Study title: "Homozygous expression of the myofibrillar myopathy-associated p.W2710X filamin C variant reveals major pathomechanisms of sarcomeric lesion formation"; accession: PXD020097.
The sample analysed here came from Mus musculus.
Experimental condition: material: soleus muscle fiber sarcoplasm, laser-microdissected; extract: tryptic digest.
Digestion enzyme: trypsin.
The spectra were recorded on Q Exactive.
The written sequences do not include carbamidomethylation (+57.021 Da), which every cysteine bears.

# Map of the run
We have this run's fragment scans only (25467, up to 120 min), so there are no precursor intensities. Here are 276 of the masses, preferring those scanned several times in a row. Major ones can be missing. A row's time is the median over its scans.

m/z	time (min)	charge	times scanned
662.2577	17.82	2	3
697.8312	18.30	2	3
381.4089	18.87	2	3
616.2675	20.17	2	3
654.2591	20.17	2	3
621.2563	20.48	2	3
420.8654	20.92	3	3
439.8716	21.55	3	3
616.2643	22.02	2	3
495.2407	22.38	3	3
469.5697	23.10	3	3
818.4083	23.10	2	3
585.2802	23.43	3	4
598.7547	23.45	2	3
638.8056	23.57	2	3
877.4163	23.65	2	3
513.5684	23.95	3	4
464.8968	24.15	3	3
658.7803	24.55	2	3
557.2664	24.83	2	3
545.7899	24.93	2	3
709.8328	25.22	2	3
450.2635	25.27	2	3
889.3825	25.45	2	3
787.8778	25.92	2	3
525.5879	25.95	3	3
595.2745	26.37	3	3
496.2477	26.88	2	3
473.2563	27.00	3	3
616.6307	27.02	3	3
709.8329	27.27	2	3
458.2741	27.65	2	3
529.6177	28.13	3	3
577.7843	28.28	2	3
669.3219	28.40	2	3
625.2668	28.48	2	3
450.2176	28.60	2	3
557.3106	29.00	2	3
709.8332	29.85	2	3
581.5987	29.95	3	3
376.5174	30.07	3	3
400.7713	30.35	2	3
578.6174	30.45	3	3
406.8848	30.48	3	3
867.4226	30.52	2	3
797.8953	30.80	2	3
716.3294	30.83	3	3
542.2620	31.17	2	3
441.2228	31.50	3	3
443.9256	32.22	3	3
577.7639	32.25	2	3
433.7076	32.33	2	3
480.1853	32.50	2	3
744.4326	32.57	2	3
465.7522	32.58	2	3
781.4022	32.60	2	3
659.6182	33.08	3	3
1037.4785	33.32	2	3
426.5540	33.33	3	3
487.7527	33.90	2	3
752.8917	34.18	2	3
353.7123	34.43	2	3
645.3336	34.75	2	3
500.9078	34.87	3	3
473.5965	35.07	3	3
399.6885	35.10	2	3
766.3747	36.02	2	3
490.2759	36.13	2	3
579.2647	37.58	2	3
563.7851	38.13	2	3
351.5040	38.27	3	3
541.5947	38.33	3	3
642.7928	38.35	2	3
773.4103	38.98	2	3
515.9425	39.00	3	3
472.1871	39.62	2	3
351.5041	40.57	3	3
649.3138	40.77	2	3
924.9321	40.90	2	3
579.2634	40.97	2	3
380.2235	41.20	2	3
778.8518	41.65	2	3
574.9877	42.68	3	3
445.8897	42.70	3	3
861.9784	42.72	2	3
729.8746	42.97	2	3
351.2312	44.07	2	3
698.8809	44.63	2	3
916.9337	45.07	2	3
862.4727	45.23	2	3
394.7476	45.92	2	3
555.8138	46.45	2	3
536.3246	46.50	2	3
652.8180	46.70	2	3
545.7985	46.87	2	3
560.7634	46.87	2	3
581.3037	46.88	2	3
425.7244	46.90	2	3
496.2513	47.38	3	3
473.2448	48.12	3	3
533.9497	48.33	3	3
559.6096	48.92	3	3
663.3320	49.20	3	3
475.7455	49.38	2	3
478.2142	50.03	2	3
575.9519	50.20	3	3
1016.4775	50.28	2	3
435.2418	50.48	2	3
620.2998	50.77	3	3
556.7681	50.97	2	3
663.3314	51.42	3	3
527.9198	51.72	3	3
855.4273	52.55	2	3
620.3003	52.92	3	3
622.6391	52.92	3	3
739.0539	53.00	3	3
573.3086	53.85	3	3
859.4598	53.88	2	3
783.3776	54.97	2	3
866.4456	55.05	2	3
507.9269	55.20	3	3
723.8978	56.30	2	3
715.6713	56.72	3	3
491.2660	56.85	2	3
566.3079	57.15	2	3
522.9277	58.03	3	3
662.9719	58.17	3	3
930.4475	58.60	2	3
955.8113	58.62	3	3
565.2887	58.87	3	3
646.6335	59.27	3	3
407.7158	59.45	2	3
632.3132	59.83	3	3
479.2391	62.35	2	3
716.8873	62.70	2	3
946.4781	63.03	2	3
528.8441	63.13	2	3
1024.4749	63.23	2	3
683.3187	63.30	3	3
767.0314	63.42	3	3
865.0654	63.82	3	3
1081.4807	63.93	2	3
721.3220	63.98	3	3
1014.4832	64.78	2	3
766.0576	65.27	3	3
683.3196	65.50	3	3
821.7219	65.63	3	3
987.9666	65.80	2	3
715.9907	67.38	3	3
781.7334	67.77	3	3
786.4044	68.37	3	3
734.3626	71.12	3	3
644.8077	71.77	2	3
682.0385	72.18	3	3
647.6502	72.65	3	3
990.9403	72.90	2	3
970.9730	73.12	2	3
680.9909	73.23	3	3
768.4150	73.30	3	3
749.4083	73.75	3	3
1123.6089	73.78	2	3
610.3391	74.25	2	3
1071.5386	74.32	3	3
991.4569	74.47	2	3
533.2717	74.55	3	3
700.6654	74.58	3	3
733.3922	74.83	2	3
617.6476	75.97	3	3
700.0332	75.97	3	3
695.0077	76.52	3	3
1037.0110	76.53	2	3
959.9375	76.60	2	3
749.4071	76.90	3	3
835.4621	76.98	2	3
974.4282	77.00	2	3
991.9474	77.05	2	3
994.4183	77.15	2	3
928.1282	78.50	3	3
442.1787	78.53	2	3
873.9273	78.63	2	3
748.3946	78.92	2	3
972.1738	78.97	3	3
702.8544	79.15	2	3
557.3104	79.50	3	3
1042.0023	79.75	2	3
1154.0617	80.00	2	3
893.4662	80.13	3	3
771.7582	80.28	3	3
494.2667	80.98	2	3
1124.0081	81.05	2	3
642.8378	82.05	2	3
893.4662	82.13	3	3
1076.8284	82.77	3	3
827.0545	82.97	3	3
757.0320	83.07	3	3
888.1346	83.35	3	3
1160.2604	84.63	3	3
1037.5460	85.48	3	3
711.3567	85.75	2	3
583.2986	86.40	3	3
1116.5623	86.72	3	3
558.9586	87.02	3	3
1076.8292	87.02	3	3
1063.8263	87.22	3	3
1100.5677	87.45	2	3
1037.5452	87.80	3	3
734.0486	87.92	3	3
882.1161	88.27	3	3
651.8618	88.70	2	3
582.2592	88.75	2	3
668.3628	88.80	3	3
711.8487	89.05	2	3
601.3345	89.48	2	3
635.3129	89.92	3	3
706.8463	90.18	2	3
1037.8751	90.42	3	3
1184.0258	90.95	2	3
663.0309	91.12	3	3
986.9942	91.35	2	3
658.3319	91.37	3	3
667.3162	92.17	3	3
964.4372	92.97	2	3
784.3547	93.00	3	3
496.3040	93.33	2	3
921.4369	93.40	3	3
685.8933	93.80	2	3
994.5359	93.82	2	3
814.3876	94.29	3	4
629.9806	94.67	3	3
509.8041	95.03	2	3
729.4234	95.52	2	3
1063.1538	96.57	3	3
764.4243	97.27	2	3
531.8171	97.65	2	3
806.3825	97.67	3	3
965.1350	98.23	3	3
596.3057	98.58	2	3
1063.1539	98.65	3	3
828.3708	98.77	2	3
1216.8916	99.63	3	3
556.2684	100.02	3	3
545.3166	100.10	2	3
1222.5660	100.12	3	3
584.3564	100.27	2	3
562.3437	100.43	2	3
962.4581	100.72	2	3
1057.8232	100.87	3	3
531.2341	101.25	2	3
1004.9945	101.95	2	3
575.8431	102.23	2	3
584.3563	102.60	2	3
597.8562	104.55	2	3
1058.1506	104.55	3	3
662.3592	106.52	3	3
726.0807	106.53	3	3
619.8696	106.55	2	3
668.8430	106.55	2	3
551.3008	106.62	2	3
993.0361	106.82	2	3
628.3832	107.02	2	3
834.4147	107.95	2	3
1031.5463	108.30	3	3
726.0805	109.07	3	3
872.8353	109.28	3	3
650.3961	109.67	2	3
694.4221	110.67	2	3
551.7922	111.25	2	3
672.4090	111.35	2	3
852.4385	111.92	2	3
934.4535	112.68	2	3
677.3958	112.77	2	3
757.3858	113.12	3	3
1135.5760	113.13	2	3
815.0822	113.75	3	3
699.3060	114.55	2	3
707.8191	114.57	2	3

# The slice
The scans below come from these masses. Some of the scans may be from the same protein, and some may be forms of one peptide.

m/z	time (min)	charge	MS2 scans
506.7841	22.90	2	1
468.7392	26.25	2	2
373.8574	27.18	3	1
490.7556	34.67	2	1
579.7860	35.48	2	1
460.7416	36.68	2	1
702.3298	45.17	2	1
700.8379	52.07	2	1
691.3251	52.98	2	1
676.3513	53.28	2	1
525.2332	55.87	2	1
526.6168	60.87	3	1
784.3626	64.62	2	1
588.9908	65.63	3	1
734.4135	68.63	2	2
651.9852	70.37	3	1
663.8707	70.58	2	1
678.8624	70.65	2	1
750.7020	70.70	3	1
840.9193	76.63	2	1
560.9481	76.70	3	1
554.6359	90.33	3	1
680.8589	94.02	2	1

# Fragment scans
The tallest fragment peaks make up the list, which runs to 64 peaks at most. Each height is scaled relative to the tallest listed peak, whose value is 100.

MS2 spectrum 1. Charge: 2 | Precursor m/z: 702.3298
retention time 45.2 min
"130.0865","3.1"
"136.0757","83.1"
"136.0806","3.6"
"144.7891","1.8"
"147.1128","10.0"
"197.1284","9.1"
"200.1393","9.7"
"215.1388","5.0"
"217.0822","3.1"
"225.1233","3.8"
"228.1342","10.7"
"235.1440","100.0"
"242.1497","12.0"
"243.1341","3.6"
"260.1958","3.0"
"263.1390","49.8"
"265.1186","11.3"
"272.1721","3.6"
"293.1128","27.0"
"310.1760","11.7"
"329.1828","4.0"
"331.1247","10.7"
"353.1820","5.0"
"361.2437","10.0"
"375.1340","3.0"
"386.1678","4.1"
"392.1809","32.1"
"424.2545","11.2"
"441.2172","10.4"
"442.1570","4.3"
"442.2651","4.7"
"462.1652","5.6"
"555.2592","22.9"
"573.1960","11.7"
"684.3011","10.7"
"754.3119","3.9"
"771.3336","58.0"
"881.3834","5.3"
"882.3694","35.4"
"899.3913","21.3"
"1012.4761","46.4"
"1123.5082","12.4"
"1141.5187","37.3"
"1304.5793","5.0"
Peptide: VYELQSENMYK (confidence 99%)
Protein: Nebulin (Neb, A0A571BF58)
Fragment matches:
130.0865	y_1-17
136.0757	immonium Y
147.1128	y_1
215.1388	EL-28 internal
217.0822	SE internal
225.1233	EL-18 internal
235.1440	a_2
242.1497	LQ internal
243.1341	EL internal
263.1390	b_2
265.1186	YE-28 internal
293.1128	YE internal
310.1760	y_2
329.1828	LQS internal
331.1247	SEN internal
375.1340	ENM internal
386.1678	y_6^2
392.1809	b_3
441.2172	y_3
462.1652	SENM internal
555.2592	y_4
684.3011	y_5
754.3119	y_6-17
771.3336	y_6
881.3834	y_7-18
882.3694	y_7-17
899.3913	y_7
1012.4761	y_8
1123.5082	y_9-18
1141.5187	y_9
1304.5793	y_10

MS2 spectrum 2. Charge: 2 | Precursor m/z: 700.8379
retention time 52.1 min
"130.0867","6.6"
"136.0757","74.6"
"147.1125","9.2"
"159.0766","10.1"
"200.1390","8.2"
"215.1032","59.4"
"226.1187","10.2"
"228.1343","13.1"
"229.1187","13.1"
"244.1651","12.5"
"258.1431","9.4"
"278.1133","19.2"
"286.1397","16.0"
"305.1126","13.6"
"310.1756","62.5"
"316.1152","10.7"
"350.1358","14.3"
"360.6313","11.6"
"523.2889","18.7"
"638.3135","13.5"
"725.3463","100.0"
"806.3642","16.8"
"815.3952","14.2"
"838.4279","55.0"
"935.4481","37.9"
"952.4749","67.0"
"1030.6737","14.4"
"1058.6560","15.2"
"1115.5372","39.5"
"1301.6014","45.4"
Peptide: VN(deam)AYNLSDNVYK (confidence 99%)
Protein: Nebulin (Neb, A0A571BF58)
Fragment matches:
130.0867	y_1-17
136.0757	immonium Y
147.1125	y_1
200.1390	NL-28 internal
215.1032	b_2
228.1343	NL internal
258.1431	a_3
278.1133	YN internal
286.1397	b_3
310.1756	y_2
350.1358	N(deam)AY internal
523.2889	y_4
638.3135	y_5
725.3463	y_6
838.4279	y_7
935.4481	y_8-17
952.4749	y_8
1115.5372	y_9
1301.6014	y_11

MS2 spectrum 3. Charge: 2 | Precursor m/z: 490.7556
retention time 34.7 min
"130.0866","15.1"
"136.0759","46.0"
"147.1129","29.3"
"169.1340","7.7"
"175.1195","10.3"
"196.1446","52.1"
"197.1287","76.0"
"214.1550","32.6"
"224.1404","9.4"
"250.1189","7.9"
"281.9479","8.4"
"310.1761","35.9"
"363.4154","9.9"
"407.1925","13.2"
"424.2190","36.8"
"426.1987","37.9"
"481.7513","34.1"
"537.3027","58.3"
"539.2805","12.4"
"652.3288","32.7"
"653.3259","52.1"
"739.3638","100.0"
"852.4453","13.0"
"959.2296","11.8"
Peptide: QLSDLNYK (confidence 99%)
Protein: Nebulin (Neb, A0A571BF58)
Fragment matches:
130.0866	y_1-17
136.0759	immonium Y
147.1129	y_1
214.1550	a_2
224.1404	b_2-18
310.1761	y_2
407.1925	y_3-17
424.2190	y_3
426.1987	b_4-18
481.7513	precursor-18^2
537.3027	y_4
539.2805	b_5-18
652.3288	y_5
653.3259	b_6-18
739.3638	y_6
852.4453	y_7

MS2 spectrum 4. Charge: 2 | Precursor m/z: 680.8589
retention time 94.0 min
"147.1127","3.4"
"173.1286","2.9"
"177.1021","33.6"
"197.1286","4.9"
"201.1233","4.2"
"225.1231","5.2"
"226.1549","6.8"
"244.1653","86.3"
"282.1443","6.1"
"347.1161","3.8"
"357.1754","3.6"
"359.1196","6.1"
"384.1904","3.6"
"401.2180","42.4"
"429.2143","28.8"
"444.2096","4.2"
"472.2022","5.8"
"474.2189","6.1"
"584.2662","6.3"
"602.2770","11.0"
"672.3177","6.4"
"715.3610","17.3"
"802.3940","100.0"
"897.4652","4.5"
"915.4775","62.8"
Peptide: QIGFLSLQDDPK (confidence 99%)
Protein: Nebulin (Neb, A0A571BF58)
Fragment matches:
147.1127	y_1
173.1286	LS-28 internal
201.1233	LS internal
225.1231	b_2-17
226.1549	y_2-18
244.1653	y_2
282.1443	b_3-17
357.1754	LQD internal
359.1196	QDD internal
429.2143	b_4-17
444.2096	SLQD internal
472.2022	LQDD internal
474.2189	y_4
584.2662	y_5-18
602.2770	y_5
715.3610	y_6
802.3940	y_7
897.4652	y_8-18
915.4775	y_8

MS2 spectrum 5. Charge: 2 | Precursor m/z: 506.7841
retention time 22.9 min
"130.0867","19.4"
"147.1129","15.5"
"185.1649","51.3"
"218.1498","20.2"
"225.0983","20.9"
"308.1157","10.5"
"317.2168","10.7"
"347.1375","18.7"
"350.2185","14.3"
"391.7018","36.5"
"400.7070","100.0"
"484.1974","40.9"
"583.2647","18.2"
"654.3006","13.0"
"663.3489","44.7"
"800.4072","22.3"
Peptide: LVHSMQVAK (confidence 99%)
Protein: Nebulin (Neb, A0A571BF58)
Fragment matches:
130.0867	y_1-17
147.1129	y_1
185.1649	a_2
218.1498	y_2
225.0983	HS internal
317.2168	y_3
347.1375	SMQ internal
350.2185	b_3
391.7018	y_7-18^2
400.7070	y_7^2
484.1974	HSMQ internal
663.3489	y_6
800.4072	y_7

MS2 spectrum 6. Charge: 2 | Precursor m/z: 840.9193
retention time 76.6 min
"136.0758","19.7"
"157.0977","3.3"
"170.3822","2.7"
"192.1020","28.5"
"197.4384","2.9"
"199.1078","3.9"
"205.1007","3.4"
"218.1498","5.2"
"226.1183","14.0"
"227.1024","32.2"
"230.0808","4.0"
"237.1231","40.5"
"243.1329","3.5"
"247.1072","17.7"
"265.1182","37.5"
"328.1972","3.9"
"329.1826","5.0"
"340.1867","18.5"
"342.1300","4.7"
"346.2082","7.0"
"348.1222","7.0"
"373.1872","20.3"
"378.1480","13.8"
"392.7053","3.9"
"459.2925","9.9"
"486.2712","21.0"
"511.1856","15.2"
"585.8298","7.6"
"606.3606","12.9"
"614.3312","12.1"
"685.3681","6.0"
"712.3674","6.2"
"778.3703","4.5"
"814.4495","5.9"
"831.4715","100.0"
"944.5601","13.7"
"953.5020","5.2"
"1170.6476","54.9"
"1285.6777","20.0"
Peptide: YTMDPELPQFIQAK (confidence 99%)
Protein: Nebulin (Neb, A0A571BF58)
Fragment matches:
136.0758	immonium Y
199.1078	PE-28 internal
218.1498	y_2
226.1183	PQ internal
227.1024	PE internal
237.1231	a_2
243.1329	EL internal
247.1072	b_2-18
265.1182	b_2
328.1972	y_3-18
329.1826	y_3-17
340.1867	PEL internal
342.1300	DPE internal
346.2082	y_3
348.1222	TMD internal
373.1872	PQF internal
378.1480	b_3-18
459.2925	y_4
486.2712	LPQF internal
511.1856	b_4
585.8298	y_10^2
606.3606	y_5
614.3312	PQFIQ internal
685.3681	PQFIQA internal
712.3674	PELPQF internal
814.4495	y_7-17
831.4715	y_7
944.5601	y_8
1170.6476	y_10
1285.6777	y_11

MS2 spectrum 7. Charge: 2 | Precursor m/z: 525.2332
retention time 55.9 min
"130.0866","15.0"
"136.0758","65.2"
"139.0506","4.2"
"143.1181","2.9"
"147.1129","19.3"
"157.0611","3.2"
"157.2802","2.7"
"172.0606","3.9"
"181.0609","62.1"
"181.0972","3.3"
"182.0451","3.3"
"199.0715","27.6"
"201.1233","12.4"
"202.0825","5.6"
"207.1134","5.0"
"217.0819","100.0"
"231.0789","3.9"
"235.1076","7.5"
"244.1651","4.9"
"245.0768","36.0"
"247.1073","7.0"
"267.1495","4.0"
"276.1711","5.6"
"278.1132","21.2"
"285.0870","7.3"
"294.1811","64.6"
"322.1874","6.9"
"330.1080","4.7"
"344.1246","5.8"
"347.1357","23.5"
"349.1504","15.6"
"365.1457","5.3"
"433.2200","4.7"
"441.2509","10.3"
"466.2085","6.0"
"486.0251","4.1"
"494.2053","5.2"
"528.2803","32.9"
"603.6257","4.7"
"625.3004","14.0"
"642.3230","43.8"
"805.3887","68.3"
Peptide: DEYNSFFK (confidence 99%)
Protein: Nebulin (Neb, A0A571BF58)
Fragment matches:
130.0866	y_1-17
136.0758	immonium Y
147.1129	y_1
202.0825	NS internal
207.1134	SF-28 internal
217.0819	a_2
235.1076	SF internal
245.0768	b_2
276.1711	y_2-18
278.1132	YN internal
294.1811	y_2
347.1357	YNS-18 internal
349.1504	NSF internal
365.1457	YNS internal
441.2509	y_3
528.2803	y_4
625.3004	y_5-17
642.3230	y_5
805.3887	y_6

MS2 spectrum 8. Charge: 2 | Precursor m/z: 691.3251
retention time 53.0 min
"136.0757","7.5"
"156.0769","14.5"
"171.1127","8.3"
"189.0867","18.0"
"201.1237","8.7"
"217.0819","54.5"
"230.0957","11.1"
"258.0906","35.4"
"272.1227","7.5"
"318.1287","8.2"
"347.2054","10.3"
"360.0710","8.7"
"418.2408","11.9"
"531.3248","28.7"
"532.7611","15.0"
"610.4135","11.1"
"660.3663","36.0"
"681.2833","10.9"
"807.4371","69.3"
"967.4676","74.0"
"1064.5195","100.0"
Peptide: SETPCFEIATAR (confidence 99%)
Protein: Nebulin (Neb, A0A571BF58)
Fragment matches:
189.0867	a_2
217.0819	b_2
230.0957	PC-28 internal
258.0906	PC internal
318.1287	b_3
347.2054	y_3
418.2408	y_4
531.3248	y_5
532.7611	y_9^2
660.3663	y_6
807.4371	y_7
967.4676	y_8
1064.5195	y_9

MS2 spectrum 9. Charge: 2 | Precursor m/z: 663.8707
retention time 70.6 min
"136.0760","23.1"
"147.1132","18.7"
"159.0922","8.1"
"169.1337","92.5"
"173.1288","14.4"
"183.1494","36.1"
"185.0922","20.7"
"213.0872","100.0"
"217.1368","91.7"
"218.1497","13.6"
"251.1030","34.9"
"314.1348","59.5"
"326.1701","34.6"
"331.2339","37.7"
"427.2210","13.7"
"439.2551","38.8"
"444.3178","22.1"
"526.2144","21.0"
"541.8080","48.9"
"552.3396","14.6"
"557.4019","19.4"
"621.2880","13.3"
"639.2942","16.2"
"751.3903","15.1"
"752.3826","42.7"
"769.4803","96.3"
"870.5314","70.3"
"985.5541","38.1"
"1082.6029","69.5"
Peptide: IMPDTPDIILAK (confidence 99%)
Protein: Nebulin (Neb, A0A571BF58)
Fragment matches:
147.1132	y_1
185.0922	PD-28 internal
213.0872	PD internal
217.1368	a_2
218.1497	y_2
314.1348	PDT internal
326.1701	PDI internal
331.2339	y_3
427.2210	TPDI internal
439.2551	PDII internal
444.3178	y_4
526.2144	PDTPD internal
541.8080	y_10^2
552.3396	PDIIL internal
557.4019	y_5
639.2942	PDTPDI internal
769.4803	y_7
870.5314	y_8
985.5541	y_9
1082.6029	y_10

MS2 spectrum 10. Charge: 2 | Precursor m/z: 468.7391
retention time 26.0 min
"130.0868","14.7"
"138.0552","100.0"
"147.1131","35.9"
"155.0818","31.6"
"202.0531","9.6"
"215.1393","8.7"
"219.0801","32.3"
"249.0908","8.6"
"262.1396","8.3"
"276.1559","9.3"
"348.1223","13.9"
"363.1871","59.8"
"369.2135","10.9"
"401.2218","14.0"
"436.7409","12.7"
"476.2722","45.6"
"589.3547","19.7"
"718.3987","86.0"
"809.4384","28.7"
Peptide: AM(ox)EIISEK (confidence 99%)
Protein: Nebulin (Neb, A0A571BF58)
Fragment matches:
130.0868	y_1-17
147.1131	y_1
155.0818	b_2-64
219.0801	b_2
276.1559	y_2
348.1223	b_3
363.1871	y_3
436.7409	precursor-64^2
476.2722	y_4
589.3547	y_5
718.3987	y_6

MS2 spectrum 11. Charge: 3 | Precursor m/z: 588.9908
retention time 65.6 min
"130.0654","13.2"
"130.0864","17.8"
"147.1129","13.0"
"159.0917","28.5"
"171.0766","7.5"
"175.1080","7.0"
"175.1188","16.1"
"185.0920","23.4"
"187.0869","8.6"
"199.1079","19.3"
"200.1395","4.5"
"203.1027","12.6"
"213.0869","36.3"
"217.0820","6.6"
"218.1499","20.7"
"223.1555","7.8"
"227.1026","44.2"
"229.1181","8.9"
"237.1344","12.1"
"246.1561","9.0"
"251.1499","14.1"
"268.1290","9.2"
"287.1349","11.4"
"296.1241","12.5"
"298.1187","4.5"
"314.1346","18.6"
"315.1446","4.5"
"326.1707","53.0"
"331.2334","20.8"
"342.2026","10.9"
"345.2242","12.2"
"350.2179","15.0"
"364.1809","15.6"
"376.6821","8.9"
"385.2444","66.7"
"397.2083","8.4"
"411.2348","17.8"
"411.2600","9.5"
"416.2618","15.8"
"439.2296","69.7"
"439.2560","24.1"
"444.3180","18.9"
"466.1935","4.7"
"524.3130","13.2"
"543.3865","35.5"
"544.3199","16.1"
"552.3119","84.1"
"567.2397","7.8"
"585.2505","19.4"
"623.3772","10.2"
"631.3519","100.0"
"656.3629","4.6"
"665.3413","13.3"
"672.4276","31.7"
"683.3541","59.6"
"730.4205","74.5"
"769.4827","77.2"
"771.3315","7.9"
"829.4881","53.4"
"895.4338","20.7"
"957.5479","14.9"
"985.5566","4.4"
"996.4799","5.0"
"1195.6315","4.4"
Peptide: TTVHIMPDTPEVILAK (confidence 99%)
Protein: Nebulin (Neb, A0A571BF58)
Fragment matches:
130.0864	y_1-17
147.1129	y_1
175.1080	a_2
185.0920	b_2-18
199.1079	TP internal
200.1395	y_2-18
203.1027	b_2
213.0869	PD internal
217.0820	DT internal
218.1499	y_2
223.1555	HI-28 internal
227.1026	PE internal
229.1181	EV internal
237.1344	VH internal
251.1499	HI internal
296.1241	PDT-18 internal
314.1346	PDT internal
326.1707	PEV internal
331.2334	y_3
342.2026	EVI internal
350.2179	VHI internal
385.2444	y_7^2
411.2348	a_4
439.2296	b_4
439.2560	PEVI internal
444.3180	y_4
543.3865	y_5
552.3119	b_5
623.3772	PEVILA internal
665.3413	b_6-18
672.4276	y_6
683.3541	b_6
769.4827	y_7
895.4338	b_8
985.5566	y_9
996.4799	b_9
1195.6315	y_11-18

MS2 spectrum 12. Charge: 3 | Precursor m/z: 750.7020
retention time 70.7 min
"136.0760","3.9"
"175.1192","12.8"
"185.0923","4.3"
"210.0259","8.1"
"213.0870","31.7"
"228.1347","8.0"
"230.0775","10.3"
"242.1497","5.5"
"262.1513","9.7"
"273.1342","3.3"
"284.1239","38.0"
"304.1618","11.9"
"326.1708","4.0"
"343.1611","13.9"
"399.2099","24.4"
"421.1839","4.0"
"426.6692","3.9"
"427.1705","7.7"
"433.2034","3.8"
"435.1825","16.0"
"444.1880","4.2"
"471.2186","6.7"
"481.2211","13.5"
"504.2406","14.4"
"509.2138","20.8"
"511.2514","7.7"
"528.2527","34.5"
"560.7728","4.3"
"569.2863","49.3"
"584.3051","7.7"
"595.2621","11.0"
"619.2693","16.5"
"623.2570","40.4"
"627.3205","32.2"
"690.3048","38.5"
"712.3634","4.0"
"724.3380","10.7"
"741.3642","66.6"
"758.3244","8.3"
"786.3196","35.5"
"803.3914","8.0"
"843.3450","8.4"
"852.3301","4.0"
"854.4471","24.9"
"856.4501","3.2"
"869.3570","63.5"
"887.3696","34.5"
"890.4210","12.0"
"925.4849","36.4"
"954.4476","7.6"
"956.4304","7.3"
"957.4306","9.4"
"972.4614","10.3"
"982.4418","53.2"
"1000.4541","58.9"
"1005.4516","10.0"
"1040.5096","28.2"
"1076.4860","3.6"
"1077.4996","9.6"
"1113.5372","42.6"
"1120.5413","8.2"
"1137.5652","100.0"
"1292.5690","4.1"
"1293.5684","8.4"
Peptide: (pyro)-QPYHNYTLLPDALNVEHSR (confidence 99%)
Protein: Nebulin (Neb, A0A571BF58)
Fragment matches:
136.0760	immonium Y
175.1192	y_1
185.0923	PD-28 internal
213.0870	PD internal
228.1347	LN internal
262.1513	y_2
284.1239	PDA internal
326.1708	LPD internal
343.1611	NVE internal
399.2099	y_3
435.1825	b_7-18^2
444.1880	b_7^2
481.2211	a_4
509.2138	b_4
511.2514	PDALN internal
528.2527	y_4
560.7728	y_10-17^2
569.2863	y_10^2
595.2621	a_5
623.2570	b_5
627.3205	y_5
724.3380	y_6-17
741.3642	y_6
758.3244	a_6
786.3196	b_6
803.3914	b_14-18^2
854.4471	y_7
869.3570	b_7-18
887.3696	b_7
925.4849	y_8
972.4614	a_8
982.4418	b_8-18
1000.4541	b_8
1040.5096	y_9
1113.5372	b_9
1120.5413	y_10-17
1137.5652	y_10

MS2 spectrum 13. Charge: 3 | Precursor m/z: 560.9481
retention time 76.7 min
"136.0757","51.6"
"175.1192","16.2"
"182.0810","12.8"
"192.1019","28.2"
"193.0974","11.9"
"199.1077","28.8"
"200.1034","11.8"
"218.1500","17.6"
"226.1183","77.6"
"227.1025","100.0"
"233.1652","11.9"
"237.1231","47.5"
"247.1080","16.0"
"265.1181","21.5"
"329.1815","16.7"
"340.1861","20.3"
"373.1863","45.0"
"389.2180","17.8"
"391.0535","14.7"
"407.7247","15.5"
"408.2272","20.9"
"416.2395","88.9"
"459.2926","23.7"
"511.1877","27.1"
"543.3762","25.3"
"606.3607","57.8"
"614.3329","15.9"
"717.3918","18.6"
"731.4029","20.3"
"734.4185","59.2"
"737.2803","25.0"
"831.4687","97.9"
The same neutral mass as scan 6, at another charge and at about the same time. Shared peaks include scan 6's b_2, b_4, y_2, y_4, y_5 and y_7.
Peptide: YTMDPELPQFIQAK (confidence 99%)
Protein: Nebulin (Neb, A0A571BF58)
Fragment matches:
136.0757	immonium Y
199.1077	PE-28 internal
200.1034	QA internal
218.1500	y_2
226.1183	PQ internal
227.1025	PE internal
237.1231	a_2
247.1080	b_2-18
265.1181	b_2
329.1815	y_3-17
340.1861	PEL internal
373.1863	PQF internal
389.2180	QFI internal
407.7247	y_7-17^2
416.2395	y_7^2
459.2926	y_4
511.1877	b_4
606.3607	y_5
614.3329	PQFIQ internal
717.3918	y_6-17
734.4185	y_6
737.2803	b_6
831.4687	y_7

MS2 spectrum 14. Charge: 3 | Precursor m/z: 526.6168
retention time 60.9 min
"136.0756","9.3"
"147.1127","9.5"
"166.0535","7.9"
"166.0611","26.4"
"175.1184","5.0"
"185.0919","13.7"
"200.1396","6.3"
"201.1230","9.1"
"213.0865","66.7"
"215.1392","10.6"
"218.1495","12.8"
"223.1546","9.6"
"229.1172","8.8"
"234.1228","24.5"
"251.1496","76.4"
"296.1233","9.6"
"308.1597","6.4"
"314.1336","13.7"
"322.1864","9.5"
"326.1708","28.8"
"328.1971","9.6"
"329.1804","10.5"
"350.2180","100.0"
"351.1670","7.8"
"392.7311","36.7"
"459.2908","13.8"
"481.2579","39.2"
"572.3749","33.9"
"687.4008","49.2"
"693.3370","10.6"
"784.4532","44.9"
Peptide: IHVMPDTPDILQAK (confidence 99%)
Protein: Nebulin (Neb, A0A571BF58)
Fragment matches:
147.1127	y_1
185.0919	PD-28 internal
200.1396	y_2-18
201.1230	y_2-17
213.0865	PD internal
218.1495	y_2
223.1546	a_2
229.1172	DI internal
251.1496	b_2
296.1233	PDT-18 internal
314.1336	PDT internal
326.1708	PDI internal
328.1971	y_3-18
329.1804	y_3-17
350.2180	b_3
392.7311	y_7^2
459.2908	y_4
481.2579	b_4
572.3749	y_5
687.4008	y_6
693.3370	b_6
784.4532	y_7

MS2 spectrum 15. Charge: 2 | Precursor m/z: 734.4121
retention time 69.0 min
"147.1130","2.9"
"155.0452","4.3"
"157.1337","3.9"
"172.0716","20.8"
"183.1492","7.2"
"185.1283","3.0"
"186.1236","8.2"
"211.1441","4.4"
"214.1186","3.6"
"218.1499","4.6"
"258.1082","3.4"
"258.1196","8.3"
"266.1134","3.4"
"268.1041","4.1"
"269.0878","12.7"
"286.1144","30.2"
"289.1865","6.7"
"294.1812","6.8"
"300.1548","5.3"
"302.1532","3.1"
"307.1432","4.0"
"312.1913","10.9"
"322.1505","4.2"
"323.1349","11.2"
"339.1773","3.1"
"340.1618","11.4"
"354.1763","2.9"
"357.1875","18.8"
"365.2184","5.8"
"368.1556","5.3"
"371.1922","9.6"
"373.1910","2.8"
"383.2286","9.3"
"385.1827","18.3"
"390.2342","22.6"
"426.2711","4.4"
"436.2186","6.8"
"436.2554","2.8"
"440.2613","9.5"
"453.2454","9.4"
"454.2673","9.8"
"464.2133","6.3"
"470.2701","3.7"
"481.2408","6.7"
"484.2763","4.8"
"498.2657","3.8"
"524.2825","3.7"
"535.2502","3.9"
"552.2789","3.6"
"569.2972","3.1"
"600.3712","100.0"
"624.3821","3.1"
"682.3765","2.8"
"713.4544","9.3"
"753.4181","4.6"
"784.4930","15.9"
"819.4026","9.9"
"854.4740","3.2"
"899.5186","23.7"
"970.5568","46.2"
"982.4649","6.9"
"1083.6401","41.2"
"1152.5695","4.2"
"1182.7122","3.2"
Peptide: GNNVLADAIPITAAK (confidence 99%)
Protein: Nebulin (Neb, A0A571BF58)
Fragment matches:
147.1130	y_1
155.0452	b_2-17
157.1337	LA-28 internal
172.0716	b_2
183.1492	IP-28 internal
185.1283	LA internal
186.1236	NV-28 internal
211.1441	IP internal
214.1186	NV internal
218.1499	y_2
258.1082	ADA internal
258.1196	a_3
268.1041	b_3-18
269.0878	b_3-17
286.1144	b_3
289.1865	y_3
294.1812	PIT-18 internal
300.1548	LAD internal
312.1913	PIT internal
357.1875	a_4
368.1556	b_4-17
371.1922	LADA internal
383.2286	PITA internal
385.1827	b_4
390.2342	y_4
454.2673	PITAA internal
470.2701	a_5
481.2408	b_5-17
498.2657	b_5
552.2789	b_6-17
600.3712	y_6
713.4544	y_7
784.4930	y_8
899.5186	y_9
970.5568	y_10
1083.6401	y_11
1182.7122	y_12

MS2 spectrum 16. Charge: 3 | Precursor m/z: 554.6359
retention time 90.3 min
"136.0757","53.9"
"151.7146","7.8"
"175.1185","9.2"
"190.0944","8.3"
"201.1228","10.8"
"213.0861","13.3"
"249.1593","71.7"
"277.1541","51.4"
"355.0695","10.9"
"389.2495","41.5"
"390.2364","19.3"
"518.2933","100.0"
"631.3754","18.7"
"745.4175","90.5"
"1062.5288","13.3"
Peptide: YILLPDAMNIELTR (confidence 99%)
Protein: Nebulin (Neb, A0A571BF58)
Fragment matches:
136.0757	immonium Y
175.1185	y_1
213.0861	PD internal
249.1593	a_2
277.1541	b_2
389.2495	y_3
390.2364	b_3
518.2933	y_4
631.3754	y_5
745.4175	y_6
1062.5288	y_9

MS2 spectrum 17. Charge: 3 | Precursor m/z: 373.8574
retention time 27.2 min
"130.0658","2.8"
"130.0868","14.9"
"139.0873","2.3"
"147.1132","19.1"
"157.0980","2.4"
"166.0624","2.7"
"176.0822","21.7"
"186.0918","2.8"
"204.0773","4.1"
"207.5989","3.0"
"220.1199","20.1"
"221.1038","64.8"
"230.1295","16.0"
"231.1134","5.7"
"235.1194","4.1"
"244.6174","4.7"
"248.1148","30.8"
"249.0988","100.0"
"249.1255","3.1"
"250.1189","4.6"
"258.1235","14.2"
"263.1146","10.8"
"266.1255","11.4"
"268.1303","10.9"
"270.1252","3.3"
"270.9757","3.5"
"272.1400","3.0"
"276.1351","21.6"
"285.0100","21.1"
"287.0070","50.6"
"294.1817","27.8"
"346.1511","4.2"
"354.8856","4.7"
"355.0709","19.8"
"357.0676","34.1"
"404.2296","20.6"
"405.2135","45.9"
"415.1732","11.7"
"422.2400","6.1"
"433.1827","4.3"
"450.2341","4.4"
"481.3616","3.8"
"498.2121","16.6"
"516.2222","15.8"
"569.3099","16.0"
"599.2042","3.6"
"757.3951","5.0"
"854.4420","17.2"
Peptide: QHPSTFQFK (confidence 99%)
Protein: Nebulin (Neb, A0A571BF58)
Fragment matches:
130.0868	y_1-17
147.1132	y_1
231.1134	TF-18 internal
235.1194	HP internal
248.1148	b_2-18
249.0988	b_2-17
249.1255	TF internal
266.1255	b_2
276.1351	b_5^2
294.1817	y_2
346.1511	b_3-17
404.2296	y_3-18
405.2135	y_3-17
422.2400	y_3
433.1827	b_4-17
569.3099	y_4
757.3951	y_6
854.4420	y_7

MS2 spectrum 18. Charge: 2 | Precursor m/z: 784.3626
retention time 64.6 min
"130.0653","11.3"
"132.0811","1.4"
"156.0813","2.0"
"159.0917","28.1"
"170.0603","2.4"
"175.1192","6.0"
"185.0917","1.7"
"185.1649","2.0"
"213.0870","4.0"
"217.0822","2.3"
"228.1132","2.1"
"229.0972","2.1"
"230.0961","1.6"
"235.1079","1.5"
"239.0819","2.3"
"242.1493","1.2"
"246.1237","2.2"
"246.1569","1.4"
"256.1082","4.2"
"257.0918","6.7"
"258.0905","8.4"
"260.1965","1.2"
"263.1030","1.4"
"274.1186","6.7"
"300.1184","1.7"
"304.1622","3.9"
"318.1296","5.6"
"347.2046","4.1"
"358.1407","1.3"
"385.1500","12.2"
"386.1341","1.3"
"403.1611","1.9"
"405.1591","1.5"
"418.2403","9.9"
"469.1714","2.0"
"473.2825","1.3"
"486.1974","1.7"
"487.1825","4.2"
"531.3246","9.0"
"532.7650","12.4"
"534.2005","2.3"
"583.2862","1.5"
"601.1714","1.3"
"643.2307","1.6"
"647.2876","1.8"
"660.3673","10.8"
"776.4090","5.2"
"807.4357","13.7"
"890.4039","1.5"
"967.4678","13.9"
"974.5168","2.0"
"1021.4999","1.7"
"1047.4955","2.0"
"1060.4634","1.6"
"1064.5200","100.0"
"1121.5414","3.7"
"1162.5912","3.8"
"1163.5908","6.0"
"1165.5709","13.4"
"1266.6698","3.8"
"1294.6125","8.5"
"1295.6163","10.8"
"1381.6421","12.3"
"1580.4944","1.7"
Against scan 8, the neutral mass is about 186.08 Da heavier. The peaks in common include that scan's y_3, y_4, y_5, y_6, y_7, y_8, y_9 and y_9^2. Moved by the same mass: scan 8's b_2 to 403.1611 (b_3 here).
Peptide: WSETPCFEIATAR (confidence 99%)
Protein: Nebulin (Neb, A0A571BF58)
Fragment matches:
159.0917	immonium W
175.1192	y_1
217.0822	SE internal
230.0961	PC-28 internal
246.1237	a_2
246.1569	y_2
256.1082	b_2-18
258.0905	PC internal
274.1186	b_2
300.1184	SET-18 internal
318.1296	SET internal
347.2046	y_3
385.1500	b_3-18
403.1611	b_3
405.1591	PCF internal
418.2403	y_4
486.1974	b_4-18
531.3246	y_5
532.7650	y_9^2
534.2005	PCFE internal
583.2862	y_10^2
647.2876	PCFEI internal
660.3673	y_6
807.4357	y_7
967.4678	y_8
1047.4955	y_9-17
1064.5200	y_9
1165.5709	y_10
1294.6125	y_11
1295.6163	y_11+i
1381.6421	y_12

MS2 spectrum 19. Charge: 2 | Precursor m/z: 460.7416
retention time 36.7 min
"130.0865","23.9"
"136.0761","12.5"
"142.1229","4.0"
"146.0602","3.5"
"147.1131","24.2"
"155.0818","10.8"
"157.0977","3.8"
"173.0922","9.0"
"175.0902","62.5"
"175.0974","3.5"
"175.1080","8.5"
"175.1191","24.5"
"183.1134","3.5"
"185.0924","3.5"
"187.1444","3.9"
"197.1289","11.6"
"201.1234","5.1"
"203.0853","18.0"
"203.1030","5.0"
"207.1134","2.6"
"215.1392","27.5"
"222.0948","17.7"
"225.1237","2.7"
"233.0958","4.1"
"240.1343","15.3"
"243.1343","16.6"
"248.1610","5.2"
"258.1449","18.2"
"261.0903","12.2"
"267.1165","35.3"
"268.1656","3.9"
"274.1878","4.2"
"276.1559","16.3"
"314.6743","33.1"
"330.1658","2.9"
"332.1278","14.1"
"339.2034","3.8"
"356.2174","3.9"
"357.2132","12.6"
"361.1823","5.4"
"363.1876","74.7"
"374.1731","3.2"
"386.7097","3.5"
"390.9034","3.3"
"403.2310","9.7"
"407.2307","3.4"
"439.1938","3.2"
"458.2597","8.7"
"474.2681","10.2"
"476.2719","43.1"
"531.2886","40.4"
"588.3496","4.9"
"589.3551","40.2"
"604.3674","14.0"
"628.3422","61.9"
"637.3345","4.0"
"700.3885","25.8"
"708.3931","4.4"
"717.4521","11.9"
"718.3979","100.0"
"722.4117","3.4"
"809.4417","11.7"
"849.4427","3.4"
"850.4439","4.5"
Relative to scan 10, the neutral mass is about 16.00 Da lighter. Shared peaks include that scan's y_1, y_2, y_3, y_4, y_5 and y_6. Moved by the same mass: scan 10's b_2 to 203.0853, b_3 to 332.1278.
Peptide: AMEIISEK (confidence 99%)
Protein: Nebulin (Neb, A0A571BF58)
Fragment matches:
130.0865	y_1-17
147.1131	y_1
175.0902	a_2
183.1134	IS-18 internal
201.1234	IS internal
203.0853	b_2
215.1392	EI-28 internal
225.1237	EI-18 internal
233.0958	ME-28 internal
243.1343	EI internal
258.1449	y_2-18
261.0903	ME internal
276.1559	y_2
330.1658	ISE internal
332.1278	b_3
356.2174	EII internal
363.1876	y_3
374.1731	MEI internal
458.2597	y_4-18
476.2719	y_4
589.3551	y_5
700.3885	y_6-18
718.3979	y_6
849.4427	y_7

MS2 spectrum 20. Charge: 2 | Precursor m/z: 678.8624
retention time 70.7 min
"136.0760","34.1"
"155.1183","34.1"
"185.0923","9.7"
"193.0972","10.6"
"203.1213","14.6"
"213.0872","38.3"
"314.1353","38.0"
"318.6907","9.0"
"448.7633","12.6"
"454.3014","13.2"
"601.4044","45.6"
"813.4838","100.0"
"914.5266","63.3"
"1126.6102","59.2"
Peptide: VMPDTPDILLSR (confidence 90%)
Protein: Nebulin (Neb, A0A571BF58)
Fragment matches:
185.0923	PD-28 internal
203.1213	a_2
213.0872	PD internal
314.1353	PDT internal
448.7633	y_8-18^2
601.4044	y_5
813.4838	y_7
914.5266	y_8
1126.6102	y_10

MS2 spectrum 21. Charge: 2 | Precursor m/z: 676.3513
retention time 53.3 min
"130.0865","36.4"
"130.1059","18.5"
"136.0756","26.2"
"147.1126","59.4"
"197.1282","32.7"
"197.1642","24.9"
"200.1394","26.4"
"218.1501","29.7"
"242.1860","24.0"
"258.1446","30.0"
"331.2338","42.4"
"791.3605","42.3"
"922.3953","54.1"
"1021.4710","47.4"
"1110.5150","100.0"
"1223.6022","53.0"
Peptide: KLTDSMDMVLAK (confidence 99%)
Protein: Nebulin (Neb, A0A571BF58)
Fragment matches:
130.0865	y_1-17
147.1126	y_1
200.1394	y_2-18
218.1501	y_2
242.1860	b_2
331.2338	y_3
791.3605	b_7
922.3953	b_8
1021.4710	b_9
1110.5150	y_10
1223.6022	y_11

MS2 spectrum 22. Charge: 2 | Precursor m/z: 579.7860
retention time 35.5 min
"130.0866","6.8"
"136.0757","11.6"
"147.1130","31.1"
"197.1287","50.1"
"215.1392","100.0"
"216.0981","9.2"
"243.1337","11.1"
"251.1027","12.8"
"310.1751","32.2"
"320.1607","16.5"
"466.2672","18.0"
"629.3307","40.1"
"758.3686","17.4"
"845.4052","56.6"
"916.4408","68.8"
Peptide: EIASEYK(fo)YK (confidence 90%)
Protein: Nebulin (Neb, A0A571BF58)
Fragment matches:
130.0866	y_1-17
136.0757	immonium Y
147.1130	y_1
215.1392	a_2
243.1337	b_2
310.1751	y_2
320.1607	YK(fo) internal
466.2672	y_3
629.3307	y_4
758.3686	y_5
845.4052	y_6
916.4408	y_7

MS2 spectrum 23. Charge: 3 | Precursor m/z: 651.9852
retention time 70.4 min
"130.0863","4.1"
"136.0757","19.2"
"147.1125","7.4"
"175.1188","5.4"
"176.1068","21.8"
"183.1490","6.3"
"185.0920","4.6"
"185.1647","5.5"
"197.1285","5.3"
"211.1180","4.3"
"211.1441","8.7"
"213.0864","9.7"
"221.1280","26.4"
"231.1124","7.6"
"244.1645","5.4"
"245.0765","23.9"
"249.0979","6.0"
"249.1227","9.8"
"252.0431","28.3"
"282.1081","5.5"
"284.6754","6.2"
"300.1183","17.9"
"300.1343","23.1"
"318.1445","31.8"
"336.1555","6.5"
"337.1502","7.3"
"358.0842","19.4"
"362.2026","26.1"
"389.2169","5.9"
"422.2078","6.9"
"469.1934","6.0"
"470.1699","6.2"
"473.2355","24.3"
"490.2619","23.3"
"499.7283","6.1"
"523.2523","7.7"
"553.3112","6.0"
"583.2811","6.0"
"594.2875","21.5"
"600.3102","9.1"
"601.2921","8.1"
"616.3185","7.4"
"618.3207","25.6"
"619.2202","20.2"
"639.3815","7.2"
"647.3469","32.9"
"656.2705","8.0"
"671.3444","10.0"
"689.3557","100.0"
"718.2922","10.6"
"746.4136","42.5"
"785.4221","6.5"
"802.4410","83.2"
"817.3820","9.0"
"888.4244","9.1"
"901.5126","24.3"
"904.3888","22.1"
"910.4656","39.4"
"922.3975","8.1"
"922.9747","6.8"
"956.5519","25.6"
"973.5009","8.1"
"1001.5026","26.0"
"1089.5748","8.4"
Peptide: FTSVPDSMGMVLAQQNTK (confidence 99%)
Protein: Nebulin (Neb, A0A571BF58)
Fragment matches:
130.0863	y_1-17
147.1125	y_1
185.0920	PD-28 internal
197.1285	VP internal
213.0864	PD internal
221.1280	a_2
231.1124	b_2-18
249.1227	b_2
282.1081	PDS-18 internal
300.1183	PDS internal
318.1445	b_3-18
336.1555	b_3
362.2026	y_3
473.2355	y_4-17
490.2619	y_4
600.3102	y_5-18
601.2921	y_5-17
618.3207	y_5
619.2202	PDSMGM internal
671.3444	y_6-18
689.3557	y_6
785.4221	y_7-17
802.4410	y_7
901.5126	y_8
904.3888	b_9-18
922.3975	b_9
1089.5748	y_10

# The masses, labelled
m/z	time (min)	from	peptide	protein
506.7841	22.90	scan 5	LVHSMQVAK	Neb
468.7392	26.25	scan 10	AM(ox)EIISEK	Neb
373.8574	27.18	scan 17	QHPSTFQFK	Neb
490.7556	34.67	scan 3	QLSDLNYK	Neb
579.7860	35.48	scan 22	EIASEYK(fo)YK	Neb
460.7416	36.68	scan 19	AMEIISEK	Neb
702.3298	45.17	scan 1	VYELQSENMYK	Neb
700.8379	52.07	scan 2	VN(deam)AYNLSDNVYK	Neb
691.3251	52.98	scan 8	SETPCFEIATAR	Neb
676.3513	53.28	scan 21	KLTDSMDMVLAK	Neb
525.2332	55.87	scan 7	DEYNSFFK	Neb
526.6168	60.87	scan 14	IHVMPDTPDILQAK	Neb
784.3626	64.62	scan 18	WSETPCFEIATAR	Neb
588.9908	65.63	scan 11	TTVHIMPDTPEVILAK	Neb
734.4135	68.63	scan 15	GNNVLADAIPITAAK	Neb
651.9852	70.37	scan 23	FTSVPDSMGMVLAQQNTK	Neb
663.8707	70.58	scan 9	IMPDTPDIILAK	Neb
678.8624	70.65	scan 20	VMPDTPDILLSR	Neb
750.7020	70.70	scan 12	(pyro)-QPYHNYTLLPDALNVEHSR	Neb
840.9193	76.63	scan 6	YTMDPELPQFIQAK	Neb
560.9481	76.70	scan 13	YTMDPELPQFIQAK	Neb
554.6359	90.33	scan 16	YILLPDAMNIELTR	Neb
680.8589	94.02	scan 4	QIGFLSLQDDPK	Neb

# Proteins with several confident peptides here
- Scans 1, 2, 3, 4, 5, 6, 7, 8, 9, 10, 11, 12, 13, 14, 15, 16, 17, 18, 19, 20, 21, 22 and 23: 21 peptides of Nebulin (Neb, A0A571BF58). These scans cover residues 284-296, 515-522, 546-557, 1302-1316, 1433-1440, 1476-1493, 1511-1524, 1582-1593, 1646-1664, 1757-1768, 1946-1953, 2082-2090, 2139-2152, 2201-2221, 2243-2256, 2398-2408, 2488-2499, 2539-2547 and 2727-2742 of its 7523 residues.